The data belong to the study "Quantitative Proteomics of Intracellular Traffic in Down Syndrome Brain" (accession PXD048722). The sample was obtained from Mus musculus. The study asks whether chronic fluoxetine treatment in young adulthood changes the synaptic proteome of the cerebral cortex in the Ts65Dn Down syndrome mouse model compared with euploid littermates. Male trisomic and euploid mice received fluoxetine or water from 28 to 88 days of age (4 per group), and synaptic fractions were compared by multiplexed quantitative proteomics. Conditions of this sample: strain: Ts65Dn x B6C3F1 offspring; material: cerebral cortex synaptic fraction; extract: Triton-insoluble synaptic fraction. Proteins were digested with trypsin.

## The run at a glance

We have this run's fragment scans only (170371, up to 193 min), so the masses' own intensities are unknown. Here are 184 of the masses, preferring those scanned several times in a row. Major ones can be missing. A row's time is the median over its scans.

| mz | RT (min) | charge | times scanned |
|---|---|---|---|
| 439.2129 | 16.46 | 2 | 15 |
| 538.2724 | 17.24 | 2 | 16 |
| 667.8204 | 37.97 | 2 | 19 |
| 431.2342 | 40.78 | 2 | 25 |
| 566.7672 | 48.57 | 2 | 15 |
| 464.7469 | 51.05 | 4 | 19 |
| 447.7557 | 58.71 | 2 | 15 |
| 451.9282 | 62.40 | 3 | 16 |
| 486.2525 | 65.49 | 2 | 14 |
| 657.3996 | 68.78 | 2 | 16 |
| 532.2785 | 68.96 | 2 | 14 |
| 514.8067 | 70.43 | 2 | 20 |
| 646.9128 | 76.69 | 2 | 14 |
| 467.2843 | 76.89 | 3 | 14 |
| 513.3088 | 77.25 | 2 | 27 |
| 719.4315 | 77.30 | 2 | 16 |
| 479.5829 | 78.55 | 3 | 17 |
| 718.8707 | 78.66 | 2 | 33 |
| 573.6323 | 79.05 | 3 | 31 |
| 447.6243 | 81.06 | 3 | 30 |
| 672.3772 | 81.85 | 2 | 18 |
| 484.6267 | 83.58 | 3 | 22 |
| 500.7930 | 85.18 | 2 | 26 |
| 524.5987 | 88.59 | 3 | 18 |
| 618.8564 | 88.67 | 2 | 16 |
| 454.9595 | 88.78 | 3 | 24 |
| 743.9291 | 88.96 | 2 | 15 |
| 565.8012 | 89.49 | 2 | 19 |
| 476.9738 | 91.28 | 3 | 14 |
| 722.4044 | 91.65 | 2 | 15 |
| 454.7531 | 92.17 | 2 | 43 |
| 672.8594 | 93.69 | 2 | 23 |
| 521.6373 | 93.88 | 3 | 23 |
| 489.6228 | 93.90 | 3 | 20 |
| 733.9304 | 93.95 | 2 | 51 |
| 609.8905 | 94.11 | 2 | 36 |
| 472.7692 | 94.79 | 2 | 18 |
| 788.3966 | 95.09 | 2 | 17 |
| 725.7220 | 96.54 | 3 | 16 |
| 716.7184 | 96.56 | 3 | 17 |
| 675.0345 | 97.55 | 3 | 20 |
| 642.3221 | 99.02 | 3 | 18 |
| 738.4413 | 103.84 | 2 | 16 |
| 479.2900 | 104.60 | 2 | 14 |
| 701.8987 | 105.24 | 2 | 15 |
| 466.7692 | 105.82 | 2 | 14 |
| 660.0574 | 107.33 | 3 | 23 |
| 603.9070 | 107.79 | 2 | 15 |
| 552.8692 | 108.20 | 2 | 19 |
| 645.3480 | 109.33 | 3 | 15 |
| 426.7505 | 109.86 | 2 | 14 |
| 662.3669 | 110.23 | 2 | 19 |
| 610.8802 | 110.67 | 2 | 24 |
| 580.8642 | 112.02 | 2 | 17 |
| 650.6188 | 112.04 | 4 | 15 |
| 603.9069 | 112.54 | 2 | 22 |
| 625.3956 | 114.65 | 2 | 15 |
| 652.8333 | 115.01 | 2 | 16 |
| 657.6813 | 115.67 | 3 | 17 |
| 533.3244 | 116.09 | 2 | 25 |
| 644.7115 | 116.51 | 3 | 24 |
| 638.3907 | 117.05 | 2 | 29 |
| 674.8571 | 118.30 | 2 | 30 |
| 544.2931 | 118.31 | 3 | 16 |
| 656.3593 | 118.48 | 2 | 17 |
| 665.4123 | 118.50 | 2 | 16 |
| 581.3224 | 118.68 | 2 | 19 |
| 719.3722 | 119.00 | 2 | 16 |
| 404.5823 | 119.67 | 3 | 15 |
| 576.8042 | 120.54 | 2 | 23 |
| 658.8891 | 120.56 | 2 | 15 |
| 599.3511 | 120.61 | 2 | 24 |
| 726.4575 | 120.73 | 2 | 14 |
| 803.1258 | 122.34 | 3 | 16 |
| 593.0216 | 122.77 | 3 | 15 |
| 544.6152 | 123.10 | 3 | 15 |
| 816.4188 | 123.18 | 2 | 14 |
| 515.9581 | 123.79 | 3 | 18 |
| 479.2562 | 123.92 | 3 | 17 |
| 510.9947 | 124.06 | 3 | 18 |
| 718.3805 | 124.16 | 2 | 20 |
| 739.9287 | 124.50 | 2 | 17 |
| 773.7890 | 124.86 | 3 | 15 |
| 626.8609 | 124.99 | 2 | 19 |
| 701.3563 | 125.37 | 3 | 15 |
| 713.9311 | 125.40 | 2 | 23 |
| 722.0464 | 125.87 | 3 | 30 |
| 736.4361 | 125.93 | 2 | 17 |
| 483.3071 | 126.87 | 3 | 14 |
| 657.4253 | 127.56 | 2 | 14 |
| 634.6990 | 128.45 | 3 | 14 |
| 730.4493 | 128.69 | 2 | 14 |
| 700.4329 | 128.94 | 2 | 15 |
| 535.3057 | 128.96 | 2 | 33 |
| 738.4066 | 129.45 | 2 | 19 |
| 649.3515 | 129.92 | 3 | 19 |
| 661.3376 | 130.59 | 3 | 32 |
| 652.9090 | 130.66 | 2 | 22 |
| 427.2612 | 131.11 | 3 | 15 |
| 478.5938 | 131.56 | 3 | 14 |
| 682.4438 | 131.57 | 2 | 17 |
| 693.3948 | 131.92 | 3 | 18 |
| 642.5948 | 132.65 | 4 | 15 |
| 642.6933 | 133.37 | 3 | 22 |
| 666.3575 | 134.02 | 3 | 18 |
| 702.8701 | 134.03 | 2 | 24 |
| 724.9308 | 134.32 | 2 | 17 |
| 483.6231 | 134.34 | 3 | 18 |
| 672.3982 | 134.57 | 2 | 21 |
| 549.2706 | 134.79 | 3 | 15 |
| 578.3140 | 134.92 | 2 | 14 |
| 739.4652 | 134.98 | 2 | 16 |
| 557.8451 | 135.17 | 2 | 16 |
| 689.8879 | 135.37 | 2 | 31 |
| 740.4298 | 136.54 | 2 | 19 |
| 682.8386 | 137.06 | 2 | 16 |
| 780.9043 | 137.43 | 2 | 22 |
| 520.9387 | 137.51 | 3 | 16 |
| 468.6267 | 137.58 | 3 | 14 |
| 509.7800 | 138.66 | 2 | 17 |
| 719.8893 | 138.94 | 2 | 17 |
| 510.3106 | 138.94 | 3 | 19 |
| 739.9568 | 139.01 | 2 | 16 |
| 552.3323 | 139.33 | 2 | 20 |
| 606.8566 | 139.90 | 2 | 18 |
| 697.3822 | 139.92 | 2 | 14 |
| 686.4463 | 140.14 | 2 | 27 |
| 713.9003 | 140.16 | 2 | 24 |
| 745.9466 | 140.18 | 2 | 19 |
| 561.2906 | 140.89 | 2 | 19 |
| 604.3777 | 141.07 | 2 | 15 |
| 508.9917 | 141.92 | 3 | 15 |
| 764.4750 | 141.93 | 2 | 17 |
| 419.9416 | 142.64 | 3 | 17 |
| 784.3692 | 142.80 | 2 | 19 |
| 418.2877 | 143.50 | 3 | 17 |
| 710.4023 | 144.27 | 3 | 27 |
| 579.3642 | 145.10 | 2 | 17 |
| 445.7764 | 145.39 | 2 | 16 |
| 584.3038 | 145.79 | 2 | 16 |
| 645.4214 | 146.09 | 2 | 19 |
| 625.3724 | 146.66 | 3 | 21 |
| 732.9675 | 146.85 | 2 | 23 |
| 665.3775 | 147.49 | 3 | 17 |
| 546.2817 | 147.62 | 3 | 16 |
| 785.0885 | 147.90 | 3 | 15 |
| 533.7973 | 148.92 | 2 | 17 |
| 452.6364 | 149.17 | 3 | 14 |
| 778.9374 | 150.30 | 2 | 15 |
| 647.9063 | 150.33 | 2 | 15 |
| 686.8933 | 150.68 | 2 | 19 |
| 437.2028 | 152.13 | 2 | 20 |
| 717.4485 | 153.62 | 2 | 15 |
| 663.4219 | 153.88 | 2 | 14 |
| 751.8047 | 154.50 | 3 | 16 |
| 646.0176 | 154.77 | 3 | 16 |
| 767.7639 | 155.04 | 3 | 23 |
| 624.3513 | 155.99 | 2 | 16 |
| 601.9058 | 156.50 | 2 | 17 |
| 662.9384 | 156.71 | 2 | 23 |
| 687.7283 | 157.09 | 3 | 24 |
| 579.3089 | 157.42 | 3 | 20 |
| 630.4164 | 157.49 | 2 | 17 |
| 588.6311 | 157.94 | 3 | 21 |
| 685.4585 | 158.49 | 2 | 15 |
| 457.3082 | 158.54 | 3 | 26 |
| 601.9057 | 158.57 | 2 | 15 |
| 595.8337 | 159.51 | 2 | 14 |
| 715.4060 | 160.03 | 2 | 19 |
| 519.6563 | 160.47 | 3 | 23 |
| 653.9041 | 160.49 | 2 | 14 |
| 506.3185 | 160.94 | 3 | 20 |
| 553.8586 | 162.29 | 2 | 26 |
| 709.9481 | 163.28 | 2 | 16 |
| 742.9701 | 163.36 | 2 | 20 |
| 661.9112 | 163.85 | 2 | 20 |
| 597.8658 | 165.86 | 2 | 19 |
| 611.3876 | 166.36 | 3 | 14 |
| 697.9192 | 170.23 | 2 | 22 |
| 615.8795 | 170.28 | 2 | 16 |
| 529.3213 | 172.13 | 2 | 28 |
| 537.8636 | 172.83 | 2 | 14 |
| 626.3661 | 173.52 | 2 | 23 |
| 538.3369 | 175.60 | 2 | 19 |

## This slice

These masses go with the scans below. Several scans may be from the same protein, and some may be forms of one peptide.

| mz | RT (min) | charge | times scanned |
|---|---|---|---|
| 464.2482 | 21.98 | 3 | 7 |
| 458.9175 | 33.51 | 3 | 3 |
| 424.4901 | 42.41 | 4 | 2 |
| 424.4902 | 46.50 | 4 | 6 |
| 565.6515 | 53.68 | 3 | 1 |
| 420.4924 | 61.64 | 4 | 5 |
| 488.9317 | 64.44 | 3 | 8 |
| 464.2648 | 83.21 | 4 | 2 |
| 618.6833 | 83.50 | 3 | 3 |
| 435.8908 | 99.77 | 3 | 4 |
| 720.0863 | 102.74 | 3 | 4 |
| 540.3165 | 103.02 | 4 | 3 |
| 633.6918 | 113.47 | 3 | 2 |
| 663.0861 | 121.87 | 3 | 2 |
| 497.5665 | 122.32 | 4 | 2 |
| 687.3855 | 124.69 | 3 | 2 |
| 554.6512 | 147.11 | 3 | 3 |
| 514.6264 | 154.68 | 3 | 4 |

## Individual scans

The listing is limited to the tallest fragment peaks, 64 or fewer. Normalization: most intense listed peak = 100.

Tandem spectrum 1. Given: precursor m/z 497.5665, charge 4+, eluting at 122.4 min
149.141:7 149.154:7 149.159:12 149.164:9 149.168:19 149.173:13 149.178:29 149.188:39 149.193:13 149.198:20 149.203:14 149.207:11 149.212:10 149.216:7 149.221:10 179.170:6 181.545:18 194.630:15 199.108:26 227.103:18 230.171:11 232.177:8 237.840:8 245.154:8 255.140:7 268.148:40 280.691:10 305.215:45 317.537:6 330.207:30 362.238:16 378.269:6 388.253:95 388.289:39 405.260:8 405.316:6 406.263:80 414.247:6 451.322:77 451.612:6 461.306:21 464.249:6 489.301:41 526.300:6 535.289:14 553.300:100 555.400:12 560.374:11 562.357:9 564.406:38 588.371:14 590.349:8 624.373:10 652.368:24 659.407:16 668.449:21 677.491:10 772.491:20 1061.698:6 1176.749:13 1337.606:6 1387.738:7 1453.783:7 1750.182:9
Peaks accounted for:
y1	451.322
y2	564.406
y3	677.491
y4^2	555.400
y6^2	668.449
b1	406.263
b2	553.300
b3	652.368
b2-CH4SO	489.301
b2-H2O	535.289
b3-CH4SO	588.371
a1	378.269
a3	624.373
PEK[TMTpro] internal	659.407
PEK[TMTpro]L internal	772.491
cleaved tag	305.215
Leading candidate: [TMTpro]-TM[Oxidation]VPEK[TMTpro]LLK[TMTpro]
Certainty: confident, 99%
Next best: none in contention
From: Clathrin coat assembly protein AP180 (Snap91, Q61548)

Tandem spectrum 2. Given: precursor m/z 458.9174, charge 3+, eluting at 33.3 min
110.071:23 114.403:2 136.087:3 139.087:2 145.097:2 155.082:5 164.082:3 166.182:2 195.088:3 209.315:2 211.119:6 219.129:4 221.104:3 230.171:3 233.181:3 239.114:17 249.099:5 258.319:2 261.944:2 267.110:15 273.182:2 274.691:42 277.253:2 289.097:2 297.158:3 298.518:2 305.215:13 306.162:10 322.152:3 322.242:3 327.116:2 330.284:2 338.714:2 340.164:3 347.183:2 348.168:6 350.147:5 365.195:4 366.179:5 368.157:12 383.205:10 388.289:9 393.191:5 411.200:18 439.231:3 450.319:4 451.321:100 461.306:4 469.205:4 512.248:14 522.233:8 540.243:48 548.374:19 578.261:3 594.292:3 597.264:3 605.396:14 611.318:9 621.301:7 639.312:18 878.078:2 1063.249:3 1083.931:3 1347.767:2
Peaks accounted for:
y1	451.321
y2	548.374
y2^2	274.691
y3	605.396
b4	411.200
b5	540.243
b6	639.312
b2-H2O	155.082
b4-H2O	393.191
b5-H2O	522.233
b6-H2O	621.301
a2	145.097
a4	383.205
a5	512.248
a6	611.318
TH-CO internal	211.119
TH-H2O internal	221.104
TH internal	239.114
HE-H2O internal	249.099
HE internal	267.110
TTH-H2O internal	322.152
TTH internal	340.164
HEV-H2O internal	348.168
THE-H2O internal	350.147
HEV internal	366.179
THE internal	368.157
TTHE internal	469.205
imm. H	110.071
cleaved tag	305.215
Leading candidate: ATTHEVMGPK[TMTpro]
Certainty: confident, 99%
Next best: none in contention
From: Clathrin coat assembly protein AP180 (Snap91, Q61548)

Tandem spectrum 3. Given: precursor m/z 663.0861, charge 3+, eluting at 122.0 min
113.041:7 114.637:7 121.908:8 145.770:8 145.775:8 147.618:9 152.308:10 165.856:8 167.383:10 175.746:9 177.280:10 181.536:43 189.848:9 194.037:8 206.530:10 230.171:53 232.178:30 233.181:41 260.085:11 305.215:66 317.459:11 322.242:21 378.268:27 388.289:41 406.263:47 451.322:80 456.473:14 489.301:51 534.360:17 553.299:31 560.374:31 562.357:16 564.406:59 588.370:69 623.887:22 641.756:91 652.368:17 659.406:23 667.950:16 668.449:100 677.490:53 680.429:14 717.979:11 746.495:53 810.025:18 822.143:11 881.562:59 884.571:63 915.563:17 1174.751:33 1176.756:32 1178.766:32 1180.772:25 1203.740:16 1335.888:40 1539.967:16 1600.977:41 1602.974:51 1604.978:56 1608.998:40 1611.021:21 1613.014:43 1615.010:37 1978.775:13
The same neutral mass as scan 1, at another charge and at about the same time. Shared peaks include scan 1's b1, b2, b3, y1, y2, y3 and y6^2.
Peaks accounted for:
y1	451.322
y2	564.406
y3	677.490
y6	1335.888
y6^2	668.449
y7^2	717.979
b1	406.263
b2	553.299
b3	652.368
b2-CH4SO	489.301
b3-CH4SO	588.370
a1	378.268
prec-CH4SO^3	641.756
PEK[TMTpro] internal	659.406
cleaved tag	305.215
Leading candidate: [TMTpro]-TM[Oxidation]VPEK[TMTpro]LLK[TMTpro]
Certainty: confident, 99%
Next best: none in contention
From: Clathrin coat assembly protein AP180 (Snap91, Q61548)

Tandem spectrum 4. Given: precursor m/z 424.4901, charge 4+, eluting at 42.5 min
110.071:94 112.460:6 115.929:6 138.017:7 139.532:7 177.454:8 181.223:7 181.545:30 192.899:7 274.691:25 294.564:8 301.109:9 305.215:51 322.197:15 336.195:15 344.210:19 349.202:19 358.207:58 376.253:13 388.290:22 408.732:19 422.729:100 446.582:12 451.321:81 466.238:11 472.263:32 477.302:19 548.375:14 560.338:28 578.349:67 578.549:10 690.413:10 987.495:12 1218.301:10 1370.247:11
Relative to scan 2, the neutral mass is about 320.20 Da heavier. Shared peaks include scan 2's y1, y2 and y2^2.
Peaks accounted for:
y1	451.321
y2	548.375
y2^2	274.691
b1	376.253
b2	477.302
b3	578.349
b4^2	358.207
b5^2	422.729
b6^2	472.263
b3-H2O	560.338
b4-H2O^2	349.202
imm. H	110.071
cleaved tag	305.215
Leading candidate: [TMTpro]-ATTHEVM[Oxidation]GPK[TMTpro]
Certainty: confident, 99%
Next best: none in contention
From: Clathrin coat assembly protein AP180 (Snap91, Q61548)

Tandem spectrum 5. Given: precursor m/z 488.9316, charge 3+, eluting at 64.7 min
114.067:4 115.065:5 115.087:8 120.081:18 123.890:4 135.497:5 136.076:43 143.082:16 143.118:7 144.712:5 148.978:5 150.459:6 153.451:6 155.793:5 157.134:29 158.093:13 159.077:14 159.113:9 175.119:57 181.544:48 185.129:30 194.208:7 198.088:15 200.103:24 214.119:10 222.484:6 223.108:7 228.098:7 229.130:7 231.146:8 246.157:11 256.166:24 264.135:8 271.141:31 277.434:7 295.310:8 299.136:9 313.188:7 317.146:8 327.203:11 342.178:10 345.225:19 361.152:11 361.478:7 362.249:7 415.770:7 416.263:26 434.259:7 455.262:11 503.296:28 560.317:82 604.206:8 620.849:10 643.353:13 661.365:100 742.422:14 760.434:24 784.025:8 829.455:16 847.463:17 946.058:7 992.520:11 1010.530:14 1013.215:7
Peaks accounted for:
y1	175.119
y2	246.157
y3	345.225
y4	416.263
y5	503.296
y6	560.317
y7	661.365
y8	760.434
y9	847.463
y10	1010.530
b2	185.129
b3	256.166
b4	327.203
b5	455.262
y1-NH3	158.093
y2-NH3	229.130
y7-H2O	643.353
y8-H2O	742.422
y9-H2O	829.455
y10-H2O	992.520
a2	157.134
AA-CO internal	115.087
AA internal	143.082
TG internal	159.077
AQ internal	200.103
AAA internal	214.119
AAQ internal	271.141
TGSA internal	317.146
AAAQ internal	342.178
imm. Y	136.076
Leading candidate: IAAAQYSVTGSAVAR
Certainty: confident, 99%
Next best: none in contention
From: Clathrin coat assembly protein AP180 (Snap91, Q61548)

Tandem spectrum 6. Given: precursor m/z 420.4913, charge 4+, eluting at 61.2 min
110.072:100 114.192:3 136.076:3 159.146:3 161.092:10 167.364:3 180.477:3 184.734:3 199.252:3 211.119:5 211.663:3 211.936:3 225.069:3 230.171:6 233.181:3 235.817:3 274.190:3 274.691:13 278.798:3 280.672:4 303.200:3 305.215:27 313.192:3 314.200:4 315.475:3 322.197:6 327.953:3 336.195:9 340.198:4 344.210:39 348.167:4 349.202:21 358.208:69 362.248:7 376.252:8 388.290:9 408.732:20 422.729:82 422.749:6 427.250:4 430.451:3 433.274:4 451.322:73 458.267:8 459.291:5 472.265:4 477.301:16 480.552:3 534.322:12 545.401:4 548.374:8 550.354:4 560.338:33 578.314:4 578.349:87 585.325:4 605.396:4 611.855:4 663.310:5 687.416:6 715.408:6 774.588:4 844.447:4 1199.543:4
Relative to scan 2, this peptide measures about 304.21 Da heavier. The peaks in common include scan 2's y1, y2, y2^2 and y3. Moved by the same mass: that scan's b4 to 715.408, b5 to 844.447.
Peaks accounted for:
y1	451.322
y2	548.374
y2^2	274.691
y3	605.396
y3^2	303.200
b1	376.252
b2	477.301
b3	578.349
b4	715.408
b4^2	358.208
b5	844.447
b5^2	422.729
b6^2	472.265
b2-H2O	459.291
b3-H2O	560.338
b4-H2O^2	349.202
a3	550.354
a4	687.416
imm. H	110.072
cleaved tag	305.215
Leading candidate: [TMTpro]-ATTHEVMGPK[TMTpro]
Certainty: confident, 99%
Next best: none in contention
From: Clathrin coat assembly protein AP180 (Snap91, Q61548)

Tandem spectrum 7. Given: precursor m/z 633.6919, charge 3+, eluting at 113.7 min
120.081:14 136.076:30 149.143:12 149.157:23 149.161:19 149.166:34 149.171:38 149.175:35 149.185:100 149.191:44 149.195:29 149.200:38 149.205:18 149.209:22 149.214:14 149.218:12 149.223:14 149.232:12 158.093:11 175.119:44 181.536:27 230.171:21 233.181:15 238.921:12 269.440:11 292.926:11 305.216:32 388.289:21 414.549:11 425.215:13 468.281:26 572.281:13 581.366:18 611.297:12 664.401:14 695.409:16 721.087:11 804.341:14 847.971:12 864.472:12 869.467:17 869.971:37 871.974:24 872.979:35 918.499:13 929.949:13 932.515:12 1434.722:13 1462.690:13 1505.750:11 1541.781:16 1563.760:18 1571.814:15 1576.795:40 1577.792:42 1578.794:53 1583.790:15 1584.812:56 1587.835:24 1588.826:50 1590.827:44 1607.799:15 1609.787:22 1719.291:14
Peaks accounted for:
y1	175.119
y3	425.215
y4	572.281
b1	468.281
b2	581.366
b3	695.409
b6^2	664.401
y1-NH3	158.093
imm. F	120.081
imm. Y	136.076
cleaved tag	305.216
Leading candidate: [TMTpro]-YLNEK[TMTpro]AFSYR
Certainty: probable, 90%
Next best: none in contention
From: Clathrin coat assembly protein AP180 (Snap91, Q61548)

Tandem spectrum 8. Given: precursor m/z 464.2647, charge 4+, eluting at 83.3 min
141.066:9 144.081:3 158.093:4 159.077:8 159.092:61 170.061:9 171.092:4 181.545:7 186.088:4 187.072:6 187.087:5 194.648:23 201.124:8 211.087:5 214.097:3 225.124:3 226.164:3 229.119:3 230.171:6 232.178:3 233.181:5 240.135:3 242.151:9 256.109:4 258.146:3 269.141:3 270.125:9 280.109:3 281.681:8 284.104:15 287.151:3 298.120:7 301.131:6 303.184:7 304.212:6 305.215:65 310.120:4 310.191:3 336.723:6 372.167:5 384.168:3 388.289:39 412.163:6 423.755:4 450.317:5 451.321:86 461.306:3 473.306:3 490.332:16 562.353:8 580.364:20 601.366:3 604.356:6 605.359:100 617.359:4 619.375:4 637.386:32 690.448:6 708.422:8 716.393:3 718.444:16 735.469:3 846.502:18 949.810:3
Peaks accounted for:
y1	451.321
y1^2	226.164
y2	580.364
y3	637.386
y4	708.422
b2	490.332
b3	605.359
b3^2	303.184
b4	718.444
b5	846.502
b5^2	423.755
y2-H2O	562.353
y2-H2O^2	281.681
y3-H2O	619.375
y3-H2O^2	310.191
b2-NH3	473.306
a4	690.448
NA-CO internal	158.093
GE-CO internal	159.077
NA internal	186.088
GE internal	187.072
DL-CO internal	201.124
DL internal	229.119
LQ internal	242.151
WN internal	301.131
WNA internal	372.167
imm. W	159.092
cleaved tag	305.215
Leading candidate: K[TMTpro]GDLQWNAGEK[TMTpro]
Certainty: probable, 90%
Next best: [TMTpro]-KGDLQWNAGEK[TMTpro] [unlikely, 5%]
Too few site-determining ions to place the modification firmly.
From: Clathrin coat assembly protein AP180 (Snap91, Q61548)

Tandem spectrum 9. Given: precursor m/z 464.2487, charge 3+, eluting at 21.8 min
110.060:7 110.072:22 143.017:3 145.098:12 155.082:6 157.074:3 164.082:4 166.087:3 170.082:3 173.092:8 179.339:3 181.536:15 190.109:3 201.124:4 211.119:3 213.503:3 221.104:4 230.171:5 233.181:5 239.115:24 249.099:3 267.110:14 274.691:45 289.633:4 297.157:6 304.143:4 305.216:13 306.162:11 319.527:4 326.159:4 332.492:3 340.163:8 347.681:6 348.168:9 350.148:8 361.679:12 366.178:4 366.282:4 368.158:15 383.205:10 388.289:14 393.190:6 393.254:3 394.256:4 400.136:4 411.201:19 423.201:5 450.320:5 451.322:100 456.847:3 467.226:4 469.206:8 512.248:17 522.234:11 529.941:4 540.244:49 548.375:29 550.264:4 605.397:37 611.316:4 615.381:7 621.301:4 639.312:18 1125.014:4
Relative to scan 4, this peptide measures about 304.21 Da lighter. The peaks in common include that scan's y1, y2 and y2^2. Shifted by that mass: scan 4's b2 to 173.092.
Peaks accounted for:
y1	451.322
y2	548.375
y2^2	274.691
y3	605.397
b2	173.092
b4	411.201
b5	540.244
b6	639.312
b2-H2O	155.082
b4-H2O	393.190
b5-H2O	522.234
b6-H2O	621.301
a2	145.098
a4	383.205
a5	512.248
a6	611.316
TH-CO internal	211.119
TH-H2O internal	221.104
TH internal	239.115
HE-H2O internal	249.099
HE internal	267.110
TTH internal	340.163
HEV-H2O internal	348.168
THE-H2O internal	350.148
HEV internal	366.178
THE internal	368.158
THEV internal	467.226
TTHE internal	469.206
imm. H	110.072
cleaved tag	305.216
Leading candidate: ATTHEVM[Oxidation]GPK[TMTpro]
Certainty: confident, 99%
Next best: none in contention
From: Clathrin coat assembly protein AP180 (Snap91, Q61548)

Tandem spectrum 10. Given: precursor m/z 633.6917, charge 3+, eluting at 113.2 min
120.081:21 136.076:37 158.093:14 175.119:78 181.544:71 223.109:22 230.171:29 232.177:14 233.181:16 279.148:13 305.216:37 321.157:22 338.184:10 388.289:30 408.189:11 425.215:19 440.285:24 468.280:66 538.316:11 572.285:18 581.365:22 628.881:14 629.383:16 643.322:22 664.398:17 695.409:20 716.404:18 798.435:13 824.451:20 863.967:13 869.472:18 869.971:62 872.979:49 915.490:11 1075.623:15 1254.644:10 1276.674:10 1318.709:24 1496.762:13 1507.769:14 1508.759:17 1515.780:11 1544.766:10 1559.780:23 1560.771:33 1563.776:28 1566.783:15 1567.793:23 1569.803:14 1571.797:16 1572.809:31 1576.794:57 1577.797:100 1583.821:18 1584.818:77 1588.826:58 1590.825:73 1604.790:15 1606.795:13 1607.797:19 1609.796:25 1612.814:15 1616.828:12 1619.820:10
The same precursor as scan 7 and at about the same time. The peaks in common include that scan's b1, b2, b3, b6^2, y1, y3 and y4.
Peaks accounted for:
y1	175.119
y2	338.184
y3	425.215
y4	572.285
y5	643.322
y6	1075.623
y6^2	538.316
y8	1318.709
y9^2	716.404
b1	468.280
b2	581.365
b3	695.409
b4	824.451
b5^2	628.881
b6^2	664.398
y1-NH3	158.093
y2-NH3	321.157
y3-NH3	408.189
a1	440.285
imm. F	120.081
imm. Y	136.076
cleaved tag	305.216
b5^2 13C	629.383
Leading candidate: [TMTpro]-YLNEK[TMTpro]AFSYR
Certainty: confident, 99%
Next best: none in contention
From: Clathrin coat assembly protein AP180 (Snap91, Q61548)

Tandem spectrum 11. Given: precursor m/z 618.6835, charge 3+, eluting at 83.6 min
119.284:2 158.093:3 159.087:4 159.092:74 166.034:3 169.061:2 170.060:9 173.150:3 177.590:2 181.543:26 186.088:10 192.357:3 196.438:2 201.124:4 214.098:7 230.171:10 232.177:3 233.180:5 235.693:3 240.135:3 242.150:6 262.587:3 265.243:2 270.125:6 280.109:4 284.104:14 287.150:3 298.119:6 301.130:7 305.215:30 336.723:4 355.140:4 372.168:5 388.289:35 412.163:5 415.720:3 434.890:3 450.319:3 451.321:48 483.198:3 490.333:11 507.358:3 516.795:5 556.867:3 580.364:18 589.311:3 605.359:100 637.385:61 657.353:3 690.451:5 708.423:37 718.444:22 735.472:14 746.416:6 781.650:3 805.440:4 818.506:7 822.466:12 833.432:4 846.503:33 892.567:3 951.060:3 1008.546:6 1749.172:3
Same neutral mass as scan 8, in a different charge state and at about the same time. Shared peaks include that scan's b2, b3, b4, b5, y1, y2, y3 and y4.
Peaks accounted for:
y1	451.321
y2	580.364
y3	637.385
y4	708.423
y5	822.466
y6	1008.546
b2	490.333
b3	605.359
b4	718.444
b5	846.503
b6^2	516.795
y5-NH3	805.440
a4	690.451
a5	818.506
NA-CO internal	158.093
NA internal	186.088
LQ internal	242.150
WN internal	301.130
WNA internal	372.168
imm. W	159.092
cleaved tag	305.215
Leading candidate: K[TMTpro]GDLQWNAGEK[TMTpro]
Certainty: confident, 98%
Next best: none in contention
From: Clathrin coat assembly protein AP180 (Snap91, Q61548)

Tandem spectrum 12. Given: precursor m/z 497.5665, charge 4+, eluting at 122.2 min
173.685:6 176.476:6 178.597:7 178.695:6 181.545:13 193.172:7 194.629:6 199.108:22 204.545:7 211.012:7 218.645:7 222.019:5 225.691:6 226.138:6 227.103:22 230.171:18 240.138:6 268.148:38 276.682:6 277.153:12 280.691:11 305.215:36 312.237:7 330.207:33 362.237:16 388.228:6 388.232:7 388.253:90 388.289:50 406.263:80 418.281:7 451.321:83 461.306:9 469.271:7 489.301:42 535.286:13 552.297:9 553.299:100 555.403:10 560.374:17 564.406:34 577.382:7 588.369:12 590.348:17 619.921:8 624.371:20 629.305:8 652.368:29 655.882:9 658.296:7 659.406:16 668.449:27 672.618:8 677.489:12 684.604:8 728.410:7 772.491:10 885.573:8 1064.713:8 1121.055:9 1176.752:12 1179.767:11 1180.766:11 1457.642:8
Same precursor as scan 1 and at about the same time. Recurring here: that scan's b1, b2, b3, y1, y2, y3, y4^2 and y6^2.
Peaks accounted for:
y1	451.321
y2	564.406
y3	677.489
y4^2	555.403
y5^2	619.921
y6^2	668.449
b1	406.263
b2	553.299
b3	652.368
b6^2	655.882
b2-CH4SO	489.301
b2-H2O	535.286
b3-CH4SO	588.369
a3	624.371
PEK[TMTpro] internal	659.406
PEK[TMTpro]L internal	772.491
PEK[TMTpro]LL internal	885.573
cleaved tag	305.215
Leading candidate: [TMTpro]-TM[Oxidation]VPEK[TMTpro]LLK[TMTpro]
Certainty: confident, 99%
Next best: none in contention
From: Clathrin coat assembly protein AP180 (Snap91, Q61548)

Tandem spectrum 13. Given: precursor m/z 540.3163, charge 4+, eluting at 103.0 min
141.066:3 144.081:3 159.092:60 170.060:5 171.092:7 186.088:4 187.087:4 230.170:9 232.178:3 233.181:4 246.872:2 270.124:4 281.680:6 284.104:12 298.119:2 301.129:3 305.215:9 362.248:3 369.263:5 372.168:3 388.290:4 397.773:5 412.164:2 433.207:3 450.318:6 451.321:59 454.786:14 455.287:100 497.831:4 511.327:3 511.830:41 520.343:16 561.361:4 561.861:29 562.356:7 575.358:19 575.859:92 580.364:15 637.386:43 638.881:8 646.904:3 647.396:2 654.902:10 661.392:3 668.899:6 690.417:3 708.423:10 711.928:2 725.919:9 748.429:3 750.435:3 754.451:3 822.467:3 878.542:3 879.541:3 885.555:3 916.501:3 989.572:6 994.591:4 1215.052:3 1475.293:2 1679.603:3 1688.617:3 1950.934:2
Compared with scan 8, this peptide measures about 304.21 Da heavier. Shared peaks include that scan's y1, y2, y3 and y4. Shifted by that mass, divided by the ion's charge: scan 8's b3^2 to 455.287, b5^2 to 575.859.
Peaks accounted for:
y1	451.321
y2	580.364
y3	637.386
y4	708.423
y5	822.467
b1^2	369.263
b2^2	397.773
b3^2	455.287
b4^2	511.830
b5^2	575.859
b6^2	668.899
b7^2	725.919
y2-H2O	562.356
y2-H2O^2	281.680
y4-H2O	690.417
NA internal	186.088
WN internal	301.129
WNA internal	372.168
imm. W	159.092
cleaved tag	305.215
Leading candidate: [TMTpro]-K[TMTpro]GDLQWNAGEK[TMTpro]
Certainty: confident, 99%
Next best: none in contention
From: Clathrin coat assembly protein AP180 (Snap91, Q61548)

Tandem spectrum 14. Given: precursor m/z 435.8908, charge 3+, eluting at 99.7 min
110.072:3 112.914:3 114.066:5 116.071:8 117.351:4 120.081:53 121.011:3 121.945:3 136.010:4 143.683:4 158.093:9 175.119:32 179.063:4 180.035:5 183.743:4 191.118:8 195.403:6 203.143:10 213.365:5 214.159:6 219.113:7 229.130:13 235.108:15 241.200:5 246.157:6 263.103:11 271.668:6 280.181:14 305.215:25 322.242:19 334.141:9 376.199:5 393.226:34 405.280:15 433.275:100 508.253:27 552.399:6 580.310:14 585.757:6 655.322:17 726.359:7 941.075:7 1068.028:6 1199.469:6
Peaks accounted for:
y1	175.119
y2	246.157
y3	393.226
y4	508.253
y5	655.322
y5^3	219.113
y6	726.359
b1	433.275
b2	580.310
y1-NH3	158.093
y2-NH3	229.130
y3-NH3	376.199
a1	405.280
FD-CO internal	235.108
FD internal	263.103
AFD internal	334.141
imm. F	120.081
cleaved tag	305.215
Leading candidate: [TMTpro]-QM[Oxidation]AFDFAR
Certainty: confident, 99%
Next best: none in contention
From: Clathrin coat assembly protein AP180 (Snap91, Q61548)

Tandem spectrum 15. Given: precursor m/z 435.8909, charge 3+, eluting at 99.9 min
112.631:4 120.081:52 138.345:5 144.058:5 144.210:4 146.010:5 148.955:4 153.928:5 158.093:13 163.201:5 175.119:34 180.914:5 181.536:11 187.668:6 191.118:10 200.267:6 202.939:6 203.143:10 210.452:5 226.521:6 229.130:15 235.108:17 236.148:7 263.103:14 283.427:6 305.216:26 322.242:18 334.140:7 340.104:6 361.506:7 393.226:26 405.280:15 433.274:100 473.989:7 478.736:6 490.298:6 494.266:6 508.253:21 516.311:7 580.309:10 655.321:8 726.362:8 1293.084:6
The same precursor as scan 14 and at about the same time. Shared peaks include that scan's b1, b2, y1, y3, y4, y5 and y6.
Peaks accounted for:
y1	175.119
y3	393.226
y4	508.253
y5	655.321
y6	726.362
b1	433.274
b2	580.309
y1-NH3	158.093
y2-NH3	229.130
b2-CH4SO	516.311
a1	405.280
FD-CO internal	235.108
FD internal	263.103
AFD internal	334.140
imm. F	120.081
cleaved tag	305.216
Leading candidate: [TMTpro]-QM[Oxidation]AFDFAR
Certainty: confident, 99%
Next best: none in contention
From: Clathrin coat assembly protein AP180 (Snap91, Q61548)

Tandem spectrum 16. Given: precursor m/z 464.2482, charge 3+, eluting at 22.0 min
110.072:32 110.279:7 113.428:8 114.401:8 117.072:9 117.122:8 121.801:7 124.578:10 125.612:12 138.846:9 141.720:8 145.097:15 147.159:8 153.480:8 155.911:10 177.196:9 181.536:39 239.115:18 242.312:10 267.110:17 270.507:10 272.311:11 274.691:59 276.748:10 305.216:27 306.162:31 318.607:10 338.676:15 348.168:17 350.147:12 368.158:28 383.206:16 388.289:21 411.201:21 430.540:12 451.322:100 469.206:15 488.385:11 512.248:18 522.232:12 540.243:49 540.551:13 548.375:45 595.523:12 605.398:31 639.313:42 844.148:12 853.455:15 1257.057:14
The same precursor as scan 9 and at about the same time. The peaks in common include scan 9's b4, b5, b6, y1, y2, y2^2 and y3.
Peaks accounted for:
y1	451.322
y2	548.375
y2^2	274.691
y3	605.398
b4	411.201
b5	540.243
b6	639.313
b5-H2O	522.232
a2	145.097
a4	383.206
a5	512.248
TH internal	239.115
HE internal	267.110
THE-H2O internal	350.147
THE internal	368.158
TTHE internal	469.206
imm. H	110.072
cleaved tag	305.216
Leading candidate: ATTHEVM[Oxidation]GPK[TMTpro]
Certainty: confident, 99%
Next best: none in contention
From: Clathrin coat assembly protein AP180 (Snap91, Q61548)

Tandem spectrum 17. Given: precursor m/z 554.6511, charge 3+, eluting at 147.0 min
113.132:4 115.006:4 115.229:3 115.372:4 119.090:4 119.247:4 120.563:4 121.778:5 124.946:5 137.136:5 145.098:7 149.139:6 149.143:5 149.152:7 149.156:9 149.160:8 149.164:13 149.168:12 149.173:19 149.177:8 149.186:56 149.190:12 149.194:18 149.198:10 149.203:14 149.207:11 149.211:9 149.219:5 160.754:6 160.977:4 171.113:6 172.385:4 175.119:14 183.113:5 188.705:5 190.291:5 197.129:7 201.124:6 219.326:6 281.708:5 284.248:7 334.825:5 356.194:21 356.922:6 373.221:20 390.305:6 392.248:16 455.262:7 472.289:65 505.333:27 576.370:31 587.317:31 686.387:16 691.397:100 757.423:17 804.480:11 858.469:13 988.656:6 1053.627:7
Peaks accounted for:
y1	175.119
y3	373.221
y4	472.289
y5	587.317
y6	686.387
y7	757.423
y8	858.469
b1	392.248
b2	505.333
b3	576.370
b4	691.397
b5	804.480
y3-NH3	356.194
y4-NH3	455.262
AV internal	171.113
VP internal	197.129
Leading candidate: [TMTpro]-SLADLTAVDVPTR
Certainty: confident, 99%
Next best: none in contention
From: NADH dehydrogenase [ubiquinone] iron-sulfur protein 3, mitochondrial (Ndufs3, Q9DCT2)

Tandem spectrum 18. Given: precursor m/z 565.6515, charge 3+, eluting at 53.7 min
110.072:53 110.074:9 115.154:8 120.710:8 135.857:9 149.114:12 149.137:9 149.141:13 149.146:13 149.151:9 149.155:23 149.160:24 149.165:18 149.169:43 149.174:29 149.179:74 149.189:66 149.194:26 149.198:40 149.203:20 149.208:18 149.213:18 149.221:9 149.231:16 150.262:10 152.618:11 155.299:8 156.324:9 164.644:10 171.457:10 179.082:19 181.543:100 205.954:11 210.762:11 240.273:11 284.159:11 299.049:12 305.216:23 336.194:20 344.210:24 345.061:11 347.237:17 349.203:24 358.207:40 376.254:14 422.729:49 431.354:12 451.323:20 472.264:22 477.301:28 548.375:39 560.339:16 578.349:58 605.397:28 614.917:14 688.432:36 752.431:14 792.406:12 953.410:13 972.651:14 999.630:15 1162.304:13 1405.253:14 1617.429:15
The same neutral mass as scan 4, at another charge, but 11 min later. Recurring here: scan 4's b1, b2, b3, b4^2, b5^2, b6^2, y1 and y2.
Peaks accounted for:
y1	451.323
y2	548.375
y3	605.397
y4	752.431
b1	376.254
b2	477.301
b3	578.349
b4^2	358.207
b5^2	422.729
b6^2	472.264
y4-CH4SO	688.432
b3-H2O	560.339
b4-H2O^2	349.203
imm. H	110.072
cleaved tag	305.216
Leading candidate: [TMTpro]-ATTHEVM[Oxidation]GPK[TMTpro]
Certainty: confident, 99%
Next best: none in contention
From: Clathrin coat assembly protein AP180 (Snap91, Q61548)

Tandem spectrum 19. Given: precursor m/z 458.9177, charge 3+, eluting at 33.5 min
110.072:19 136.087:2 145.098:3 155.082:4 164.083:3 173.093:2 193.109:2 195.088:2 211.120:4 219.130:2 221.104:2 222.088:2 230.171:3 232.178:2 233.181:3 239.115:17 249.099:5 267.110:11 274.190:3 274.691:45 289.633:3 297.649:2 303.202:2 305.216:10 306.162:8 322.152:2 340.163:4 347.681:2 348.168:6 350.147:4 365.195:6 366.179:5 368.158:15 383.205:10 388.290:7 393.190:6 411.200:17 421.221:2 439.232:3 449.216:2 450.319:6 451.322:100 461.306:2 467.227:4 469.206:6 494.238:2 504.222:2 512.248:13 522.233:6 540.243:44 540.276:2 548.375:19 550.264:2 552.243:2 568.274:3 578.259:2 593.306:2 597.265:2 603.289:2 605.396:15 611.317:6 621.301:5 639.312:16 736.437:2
The same precursor as scan 2 and at about the same time. Recurring here: that scan's b4, b5, b6, y1, y2, y2^2 and y3.
Peaks accounted for:
y1	451.322
y2	548.375
y2^2	274.691
y3	605.396
y3^2	303.202
y4	736.437
b2	173.093
b4	411.200
b5	540.243
b6	639.312
b2-H2O	155.082
b4-H2O	393.190
b5-H2O	522.233
b6-H2O	621.301
a2	145.098
a4	383.205
a5	512.248
a6	611.317
TH-CO internal	211.120
TH-H2O internal	221.104
TH internal	239.115
HE-H2O internal	249.099
HE internal	267.110
TTH-H2O internal	322.152
TTH internal	340.163
HEV-H2O internal	348.168
THE-H2O internal	350.147
HEV internal	366.179
THE internal	368.158
THEV internal	467.227
TTHE internal	469.206
imm. H	110.072
cleaved tag	305.216
Leading candidate: ATTHEVMGPK[TMTpro]
Certainty: confident, 99%
Next best: none in contention
From: Clathrin coat assembly protein AP180 (Snap91, Q61548)

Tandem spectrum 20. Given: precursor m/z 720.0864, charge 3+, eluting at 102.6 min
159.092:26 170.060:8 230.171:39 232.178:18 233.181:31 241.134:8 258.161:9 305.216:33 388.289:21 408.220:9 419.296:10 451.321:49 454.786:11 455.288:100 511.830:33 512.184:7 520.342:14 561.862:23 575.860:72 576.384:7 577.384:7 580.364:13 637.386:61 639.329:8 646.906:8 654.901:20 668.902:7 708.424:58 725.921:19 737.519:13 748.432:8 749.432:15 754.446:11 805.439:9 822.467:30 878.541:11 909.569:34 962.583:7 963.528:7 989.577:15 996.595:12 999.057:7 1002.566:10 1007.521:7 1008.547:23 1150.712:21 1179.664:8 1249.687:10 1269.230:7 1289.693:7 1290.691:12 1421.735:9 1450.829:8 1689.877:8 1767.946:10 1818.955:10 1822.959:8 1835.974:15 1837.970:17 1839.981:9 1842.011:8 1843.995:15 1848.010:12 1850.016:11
Same neutral mass as scan 13, at another charge and at about the same time. Shared peaks include scan 13's b5^2, b6^2, b7^2, y1, y2, y3, y4 and y5.
Peaks accounted for:
y1	451.321
y2	580.364
y3	637.386
y4	708.424
y5	822.467
y6	1008.547
y8	1249.687
y10	1421.735
b1	737.519
b3	909.569
b3^2	455.288
b4^2	511.830
b5	1150.712
b5^2	575.860
b6^2	668.902
b7	1450.829
b7^2	725.921
y5-NH3	805.439
imm. W	159.092
cleaved tag	305.216
Leading candidate: [TMTpro]-K[TMTpro]GDLQWNAGEK[TMTpro]
Certainty: confident, 99%
Next best: none in contention
From: Clathrin coat assembly protein AP180 (Snap91, Q61548)

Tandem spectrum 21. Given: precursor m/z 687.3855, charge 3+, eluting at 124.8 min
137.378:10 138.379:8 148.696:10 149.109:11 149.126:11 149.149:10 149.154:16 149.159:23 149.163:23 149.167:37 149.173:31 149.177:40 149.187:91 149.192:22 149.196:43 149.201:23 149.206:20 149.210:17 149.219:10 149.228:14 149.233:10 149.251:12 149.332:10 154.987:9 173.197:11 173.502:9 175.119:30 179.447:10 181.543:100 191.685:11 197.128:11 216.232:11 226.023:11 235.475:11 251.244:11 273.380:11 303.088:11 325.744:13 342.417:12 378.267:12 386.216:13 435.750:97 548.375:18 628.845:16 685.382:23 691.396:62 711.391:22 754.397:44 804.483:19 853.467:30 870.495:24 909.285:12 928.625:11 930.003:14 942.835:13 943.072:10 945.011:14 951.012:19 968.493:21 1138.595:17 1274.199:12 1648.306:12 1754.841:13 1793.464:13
Against scan 17, the neutral mass is about 398.20 Da heavier. Recurring here: that scan's b4, b5 and y1. Shifted by that mass: scan 17's y4 to 870.495 (y7 here).
Peaks accounted for:
y1	175.119
y6^2	386.216
y7	870.495
y7^2	435.750
y11^2	628.845
y12^2	685.382
b4	691.396
b5	804.483
y6-NH3	754.397
y7-NH3	853.467
y8-NH3	968.493
y10-NH3	1138.595
a3	548.375
Leading candidate: [TMTpro]-SLADLTAVDVPTRQNR
Certainty: probable, 90%
Next best: none in contention
From: NADH dehydrogenase [ubiquinone] iron-sulfur protein 3, mitochondrial (Ndufs3, Q9DCT2)

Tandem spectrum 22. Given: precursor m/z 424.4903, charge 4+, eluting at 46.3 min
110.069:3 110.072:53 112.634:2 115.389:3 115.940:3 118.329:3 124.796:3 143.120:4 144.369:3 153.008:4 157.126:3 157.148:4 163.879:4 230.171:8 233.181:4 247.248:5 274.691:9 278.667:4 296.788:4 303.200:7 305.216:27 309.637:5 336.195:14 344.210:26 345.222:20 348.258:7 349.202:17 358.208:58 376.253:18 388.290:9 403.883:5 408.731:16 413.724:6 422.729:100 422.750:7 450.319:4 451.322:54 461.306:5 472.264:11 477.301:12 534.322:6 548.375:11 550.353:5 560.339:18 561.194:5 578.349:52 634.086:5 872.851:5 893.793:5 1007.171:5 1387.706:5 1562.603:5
Same neutral mass as scan 18, at another charge, but 7 min earlier. The peaks in common include scan 18's b1, b2, b3, b4^2, b5^2, b6^2, y1 and y2.
Peaks accounted for:
y1	451.322
y2	548.375
y2^2	274.691
y3^2	303.200
b1	376.253
b2	477.301
b3	578.349
b4^2	358.208
b5^2	422.729
b6^2	472.264
b3-H2O	560.339
b4-H2O^2	349.202
b5-H2O^2	413.724
a1	348.258
a3	550.353
imm. H	110.072
cleaved tag	305.216
Leading candidate: [TMTpro]-ATTHEVM[Oxidation]GPK[TMTpro]
Certainty: confident, 99%
Next best: none in contention
From: Clathrin coat assembly protein AP180 (Snap91, Q61548)

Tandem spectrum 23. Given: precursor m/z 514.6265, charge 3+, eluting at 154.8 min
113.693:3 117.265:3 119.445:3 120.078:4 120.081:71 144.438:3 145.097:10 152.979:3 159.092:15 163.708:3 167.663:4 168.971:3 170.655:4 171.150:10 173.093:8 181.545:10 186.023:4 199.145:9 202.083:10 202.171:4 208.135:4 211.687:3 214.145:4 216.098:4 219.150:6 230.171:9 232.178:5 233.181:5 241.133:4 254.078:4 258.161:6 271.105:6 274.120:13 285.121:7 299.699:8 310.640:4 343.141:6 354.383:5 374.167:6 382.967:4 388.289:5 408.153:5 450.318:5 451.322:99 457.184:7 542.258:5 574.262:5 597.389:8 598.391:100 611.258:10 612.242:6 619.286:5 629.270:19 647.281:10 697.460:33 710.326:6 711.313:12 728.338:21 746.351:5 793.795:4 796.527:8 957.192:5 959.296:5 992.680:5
Peaks accounted for:
y1	451.322
y2	598.391
y2^2	299.699
y3	697.460
y4	796.527
b2	173.093
b4	374.167
b6	647.281
b7	746.351
b6-H2O	629.270
b7-H2O	728.338
a2	145.097
a6	619.286
VV-CO internal	171.150
VV internal	199.145
NS internal	202.083
TN internal	216.098
SW internal	274.120
imm. F	120.081
imm. W	159.092
Leading candidate: ATNSSWVVVFK[TMTpro]
Certainty: confident, 99%
Next best: none in contention
From: Clathrin coat assembly protein AP180 (Snap91, Q61548)

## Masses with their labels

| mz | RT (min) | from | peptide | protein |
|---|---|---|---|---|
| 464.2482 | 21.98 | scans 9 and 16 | ATTHEVM[Oxidation]GPK[TMTpro] | Snap91 |
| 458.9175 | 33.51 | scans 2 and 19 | ATTHEVMGPK[TMTpro] | Snap91 |
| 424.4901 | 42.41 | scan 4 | [TMTpro]-ATTHEVM[Oxidation]GPK[TMTpro] | Snap91 |
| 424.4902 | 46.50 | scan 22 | [TMTpro]-ATTHEVM[Oxidation]GPK[TMTpro] | Snap91 |
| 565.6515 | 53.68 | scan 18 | [TMTpro]-ATTHEVM[Oxidation]GPK[TMTpro] | Snap91 |
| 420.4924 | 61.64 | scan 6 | [TMTpro]-ATTHEVMGPK[TMTpro] | Snap91 |
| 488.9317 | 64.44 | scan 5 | IAAAQYSVTGSAVAR | Snap91 |
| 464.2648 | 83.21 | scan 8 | K[TMTpro]GDLQWNAGEK[TMTpro] (site uncertain) | Snap91 |
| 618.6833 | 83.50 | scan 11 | K[TMTpro]GDLQWNAGEK[TMTpro] | Snap91 |
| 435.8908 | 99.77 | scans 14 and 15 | [TMTpro]-QM[Oxidation]AFDFAR | Snap91 |
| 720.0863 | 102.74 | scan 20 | [TMTpro]-K[TMTpro]GDLQWNAGEK[TMTpro] | Snap91 |
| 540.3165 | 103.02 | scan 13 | [TMTpro]-K[TMTpro]GDLQWNAGEK[TMTpro] | Snap91 |
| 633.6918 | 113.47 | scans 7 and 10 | [TMTpro]-YLNEK[TMTpro]AFSYR | Snap91 |
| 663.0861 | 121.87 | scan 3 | [TMTpro]-TM[Oxidation]VPEK[TMTpro]LLK[TMTpro] | Snap91 |
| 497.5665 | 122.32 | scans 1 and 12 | [TMTpro]-TM[Oxidation]VPEK[TMTpro]LLK[TMTpro] | Snap91 |
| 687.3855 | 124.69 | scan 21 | [TMTpro]-SLADLTAVDVPTRQNR | Ndufs3 |
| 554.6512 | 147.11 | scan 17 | [TMTpro]-SLADLTAVDVPTR | Ndufs3 |
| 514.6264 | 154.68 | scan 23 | ATNSSWVVVFK[TMTpro] | Snap91 |

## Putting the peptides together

- Scans 1, 2, 3, 4, 5, 6, 7, 8, 9, 10, 11, 12, 13, 14, 15, 16, 18, 19, 20, 22 and 23: 7 peptides of Clathrin coat assembly protein AP180 (Snap91, Q61548). These scans cover residues 10-24, 29-38, 67-77, 130-147, 158-166 and 775-785 of its 901 residues.
- Scans 17 and 21: 2 peptides of NADH dehydrogenase [ubiquinone] iron-sulfur protein 3, mitochondrial (Ndufs3, Q9DCT2). These scans cover residues 109-124 of its 263 residues.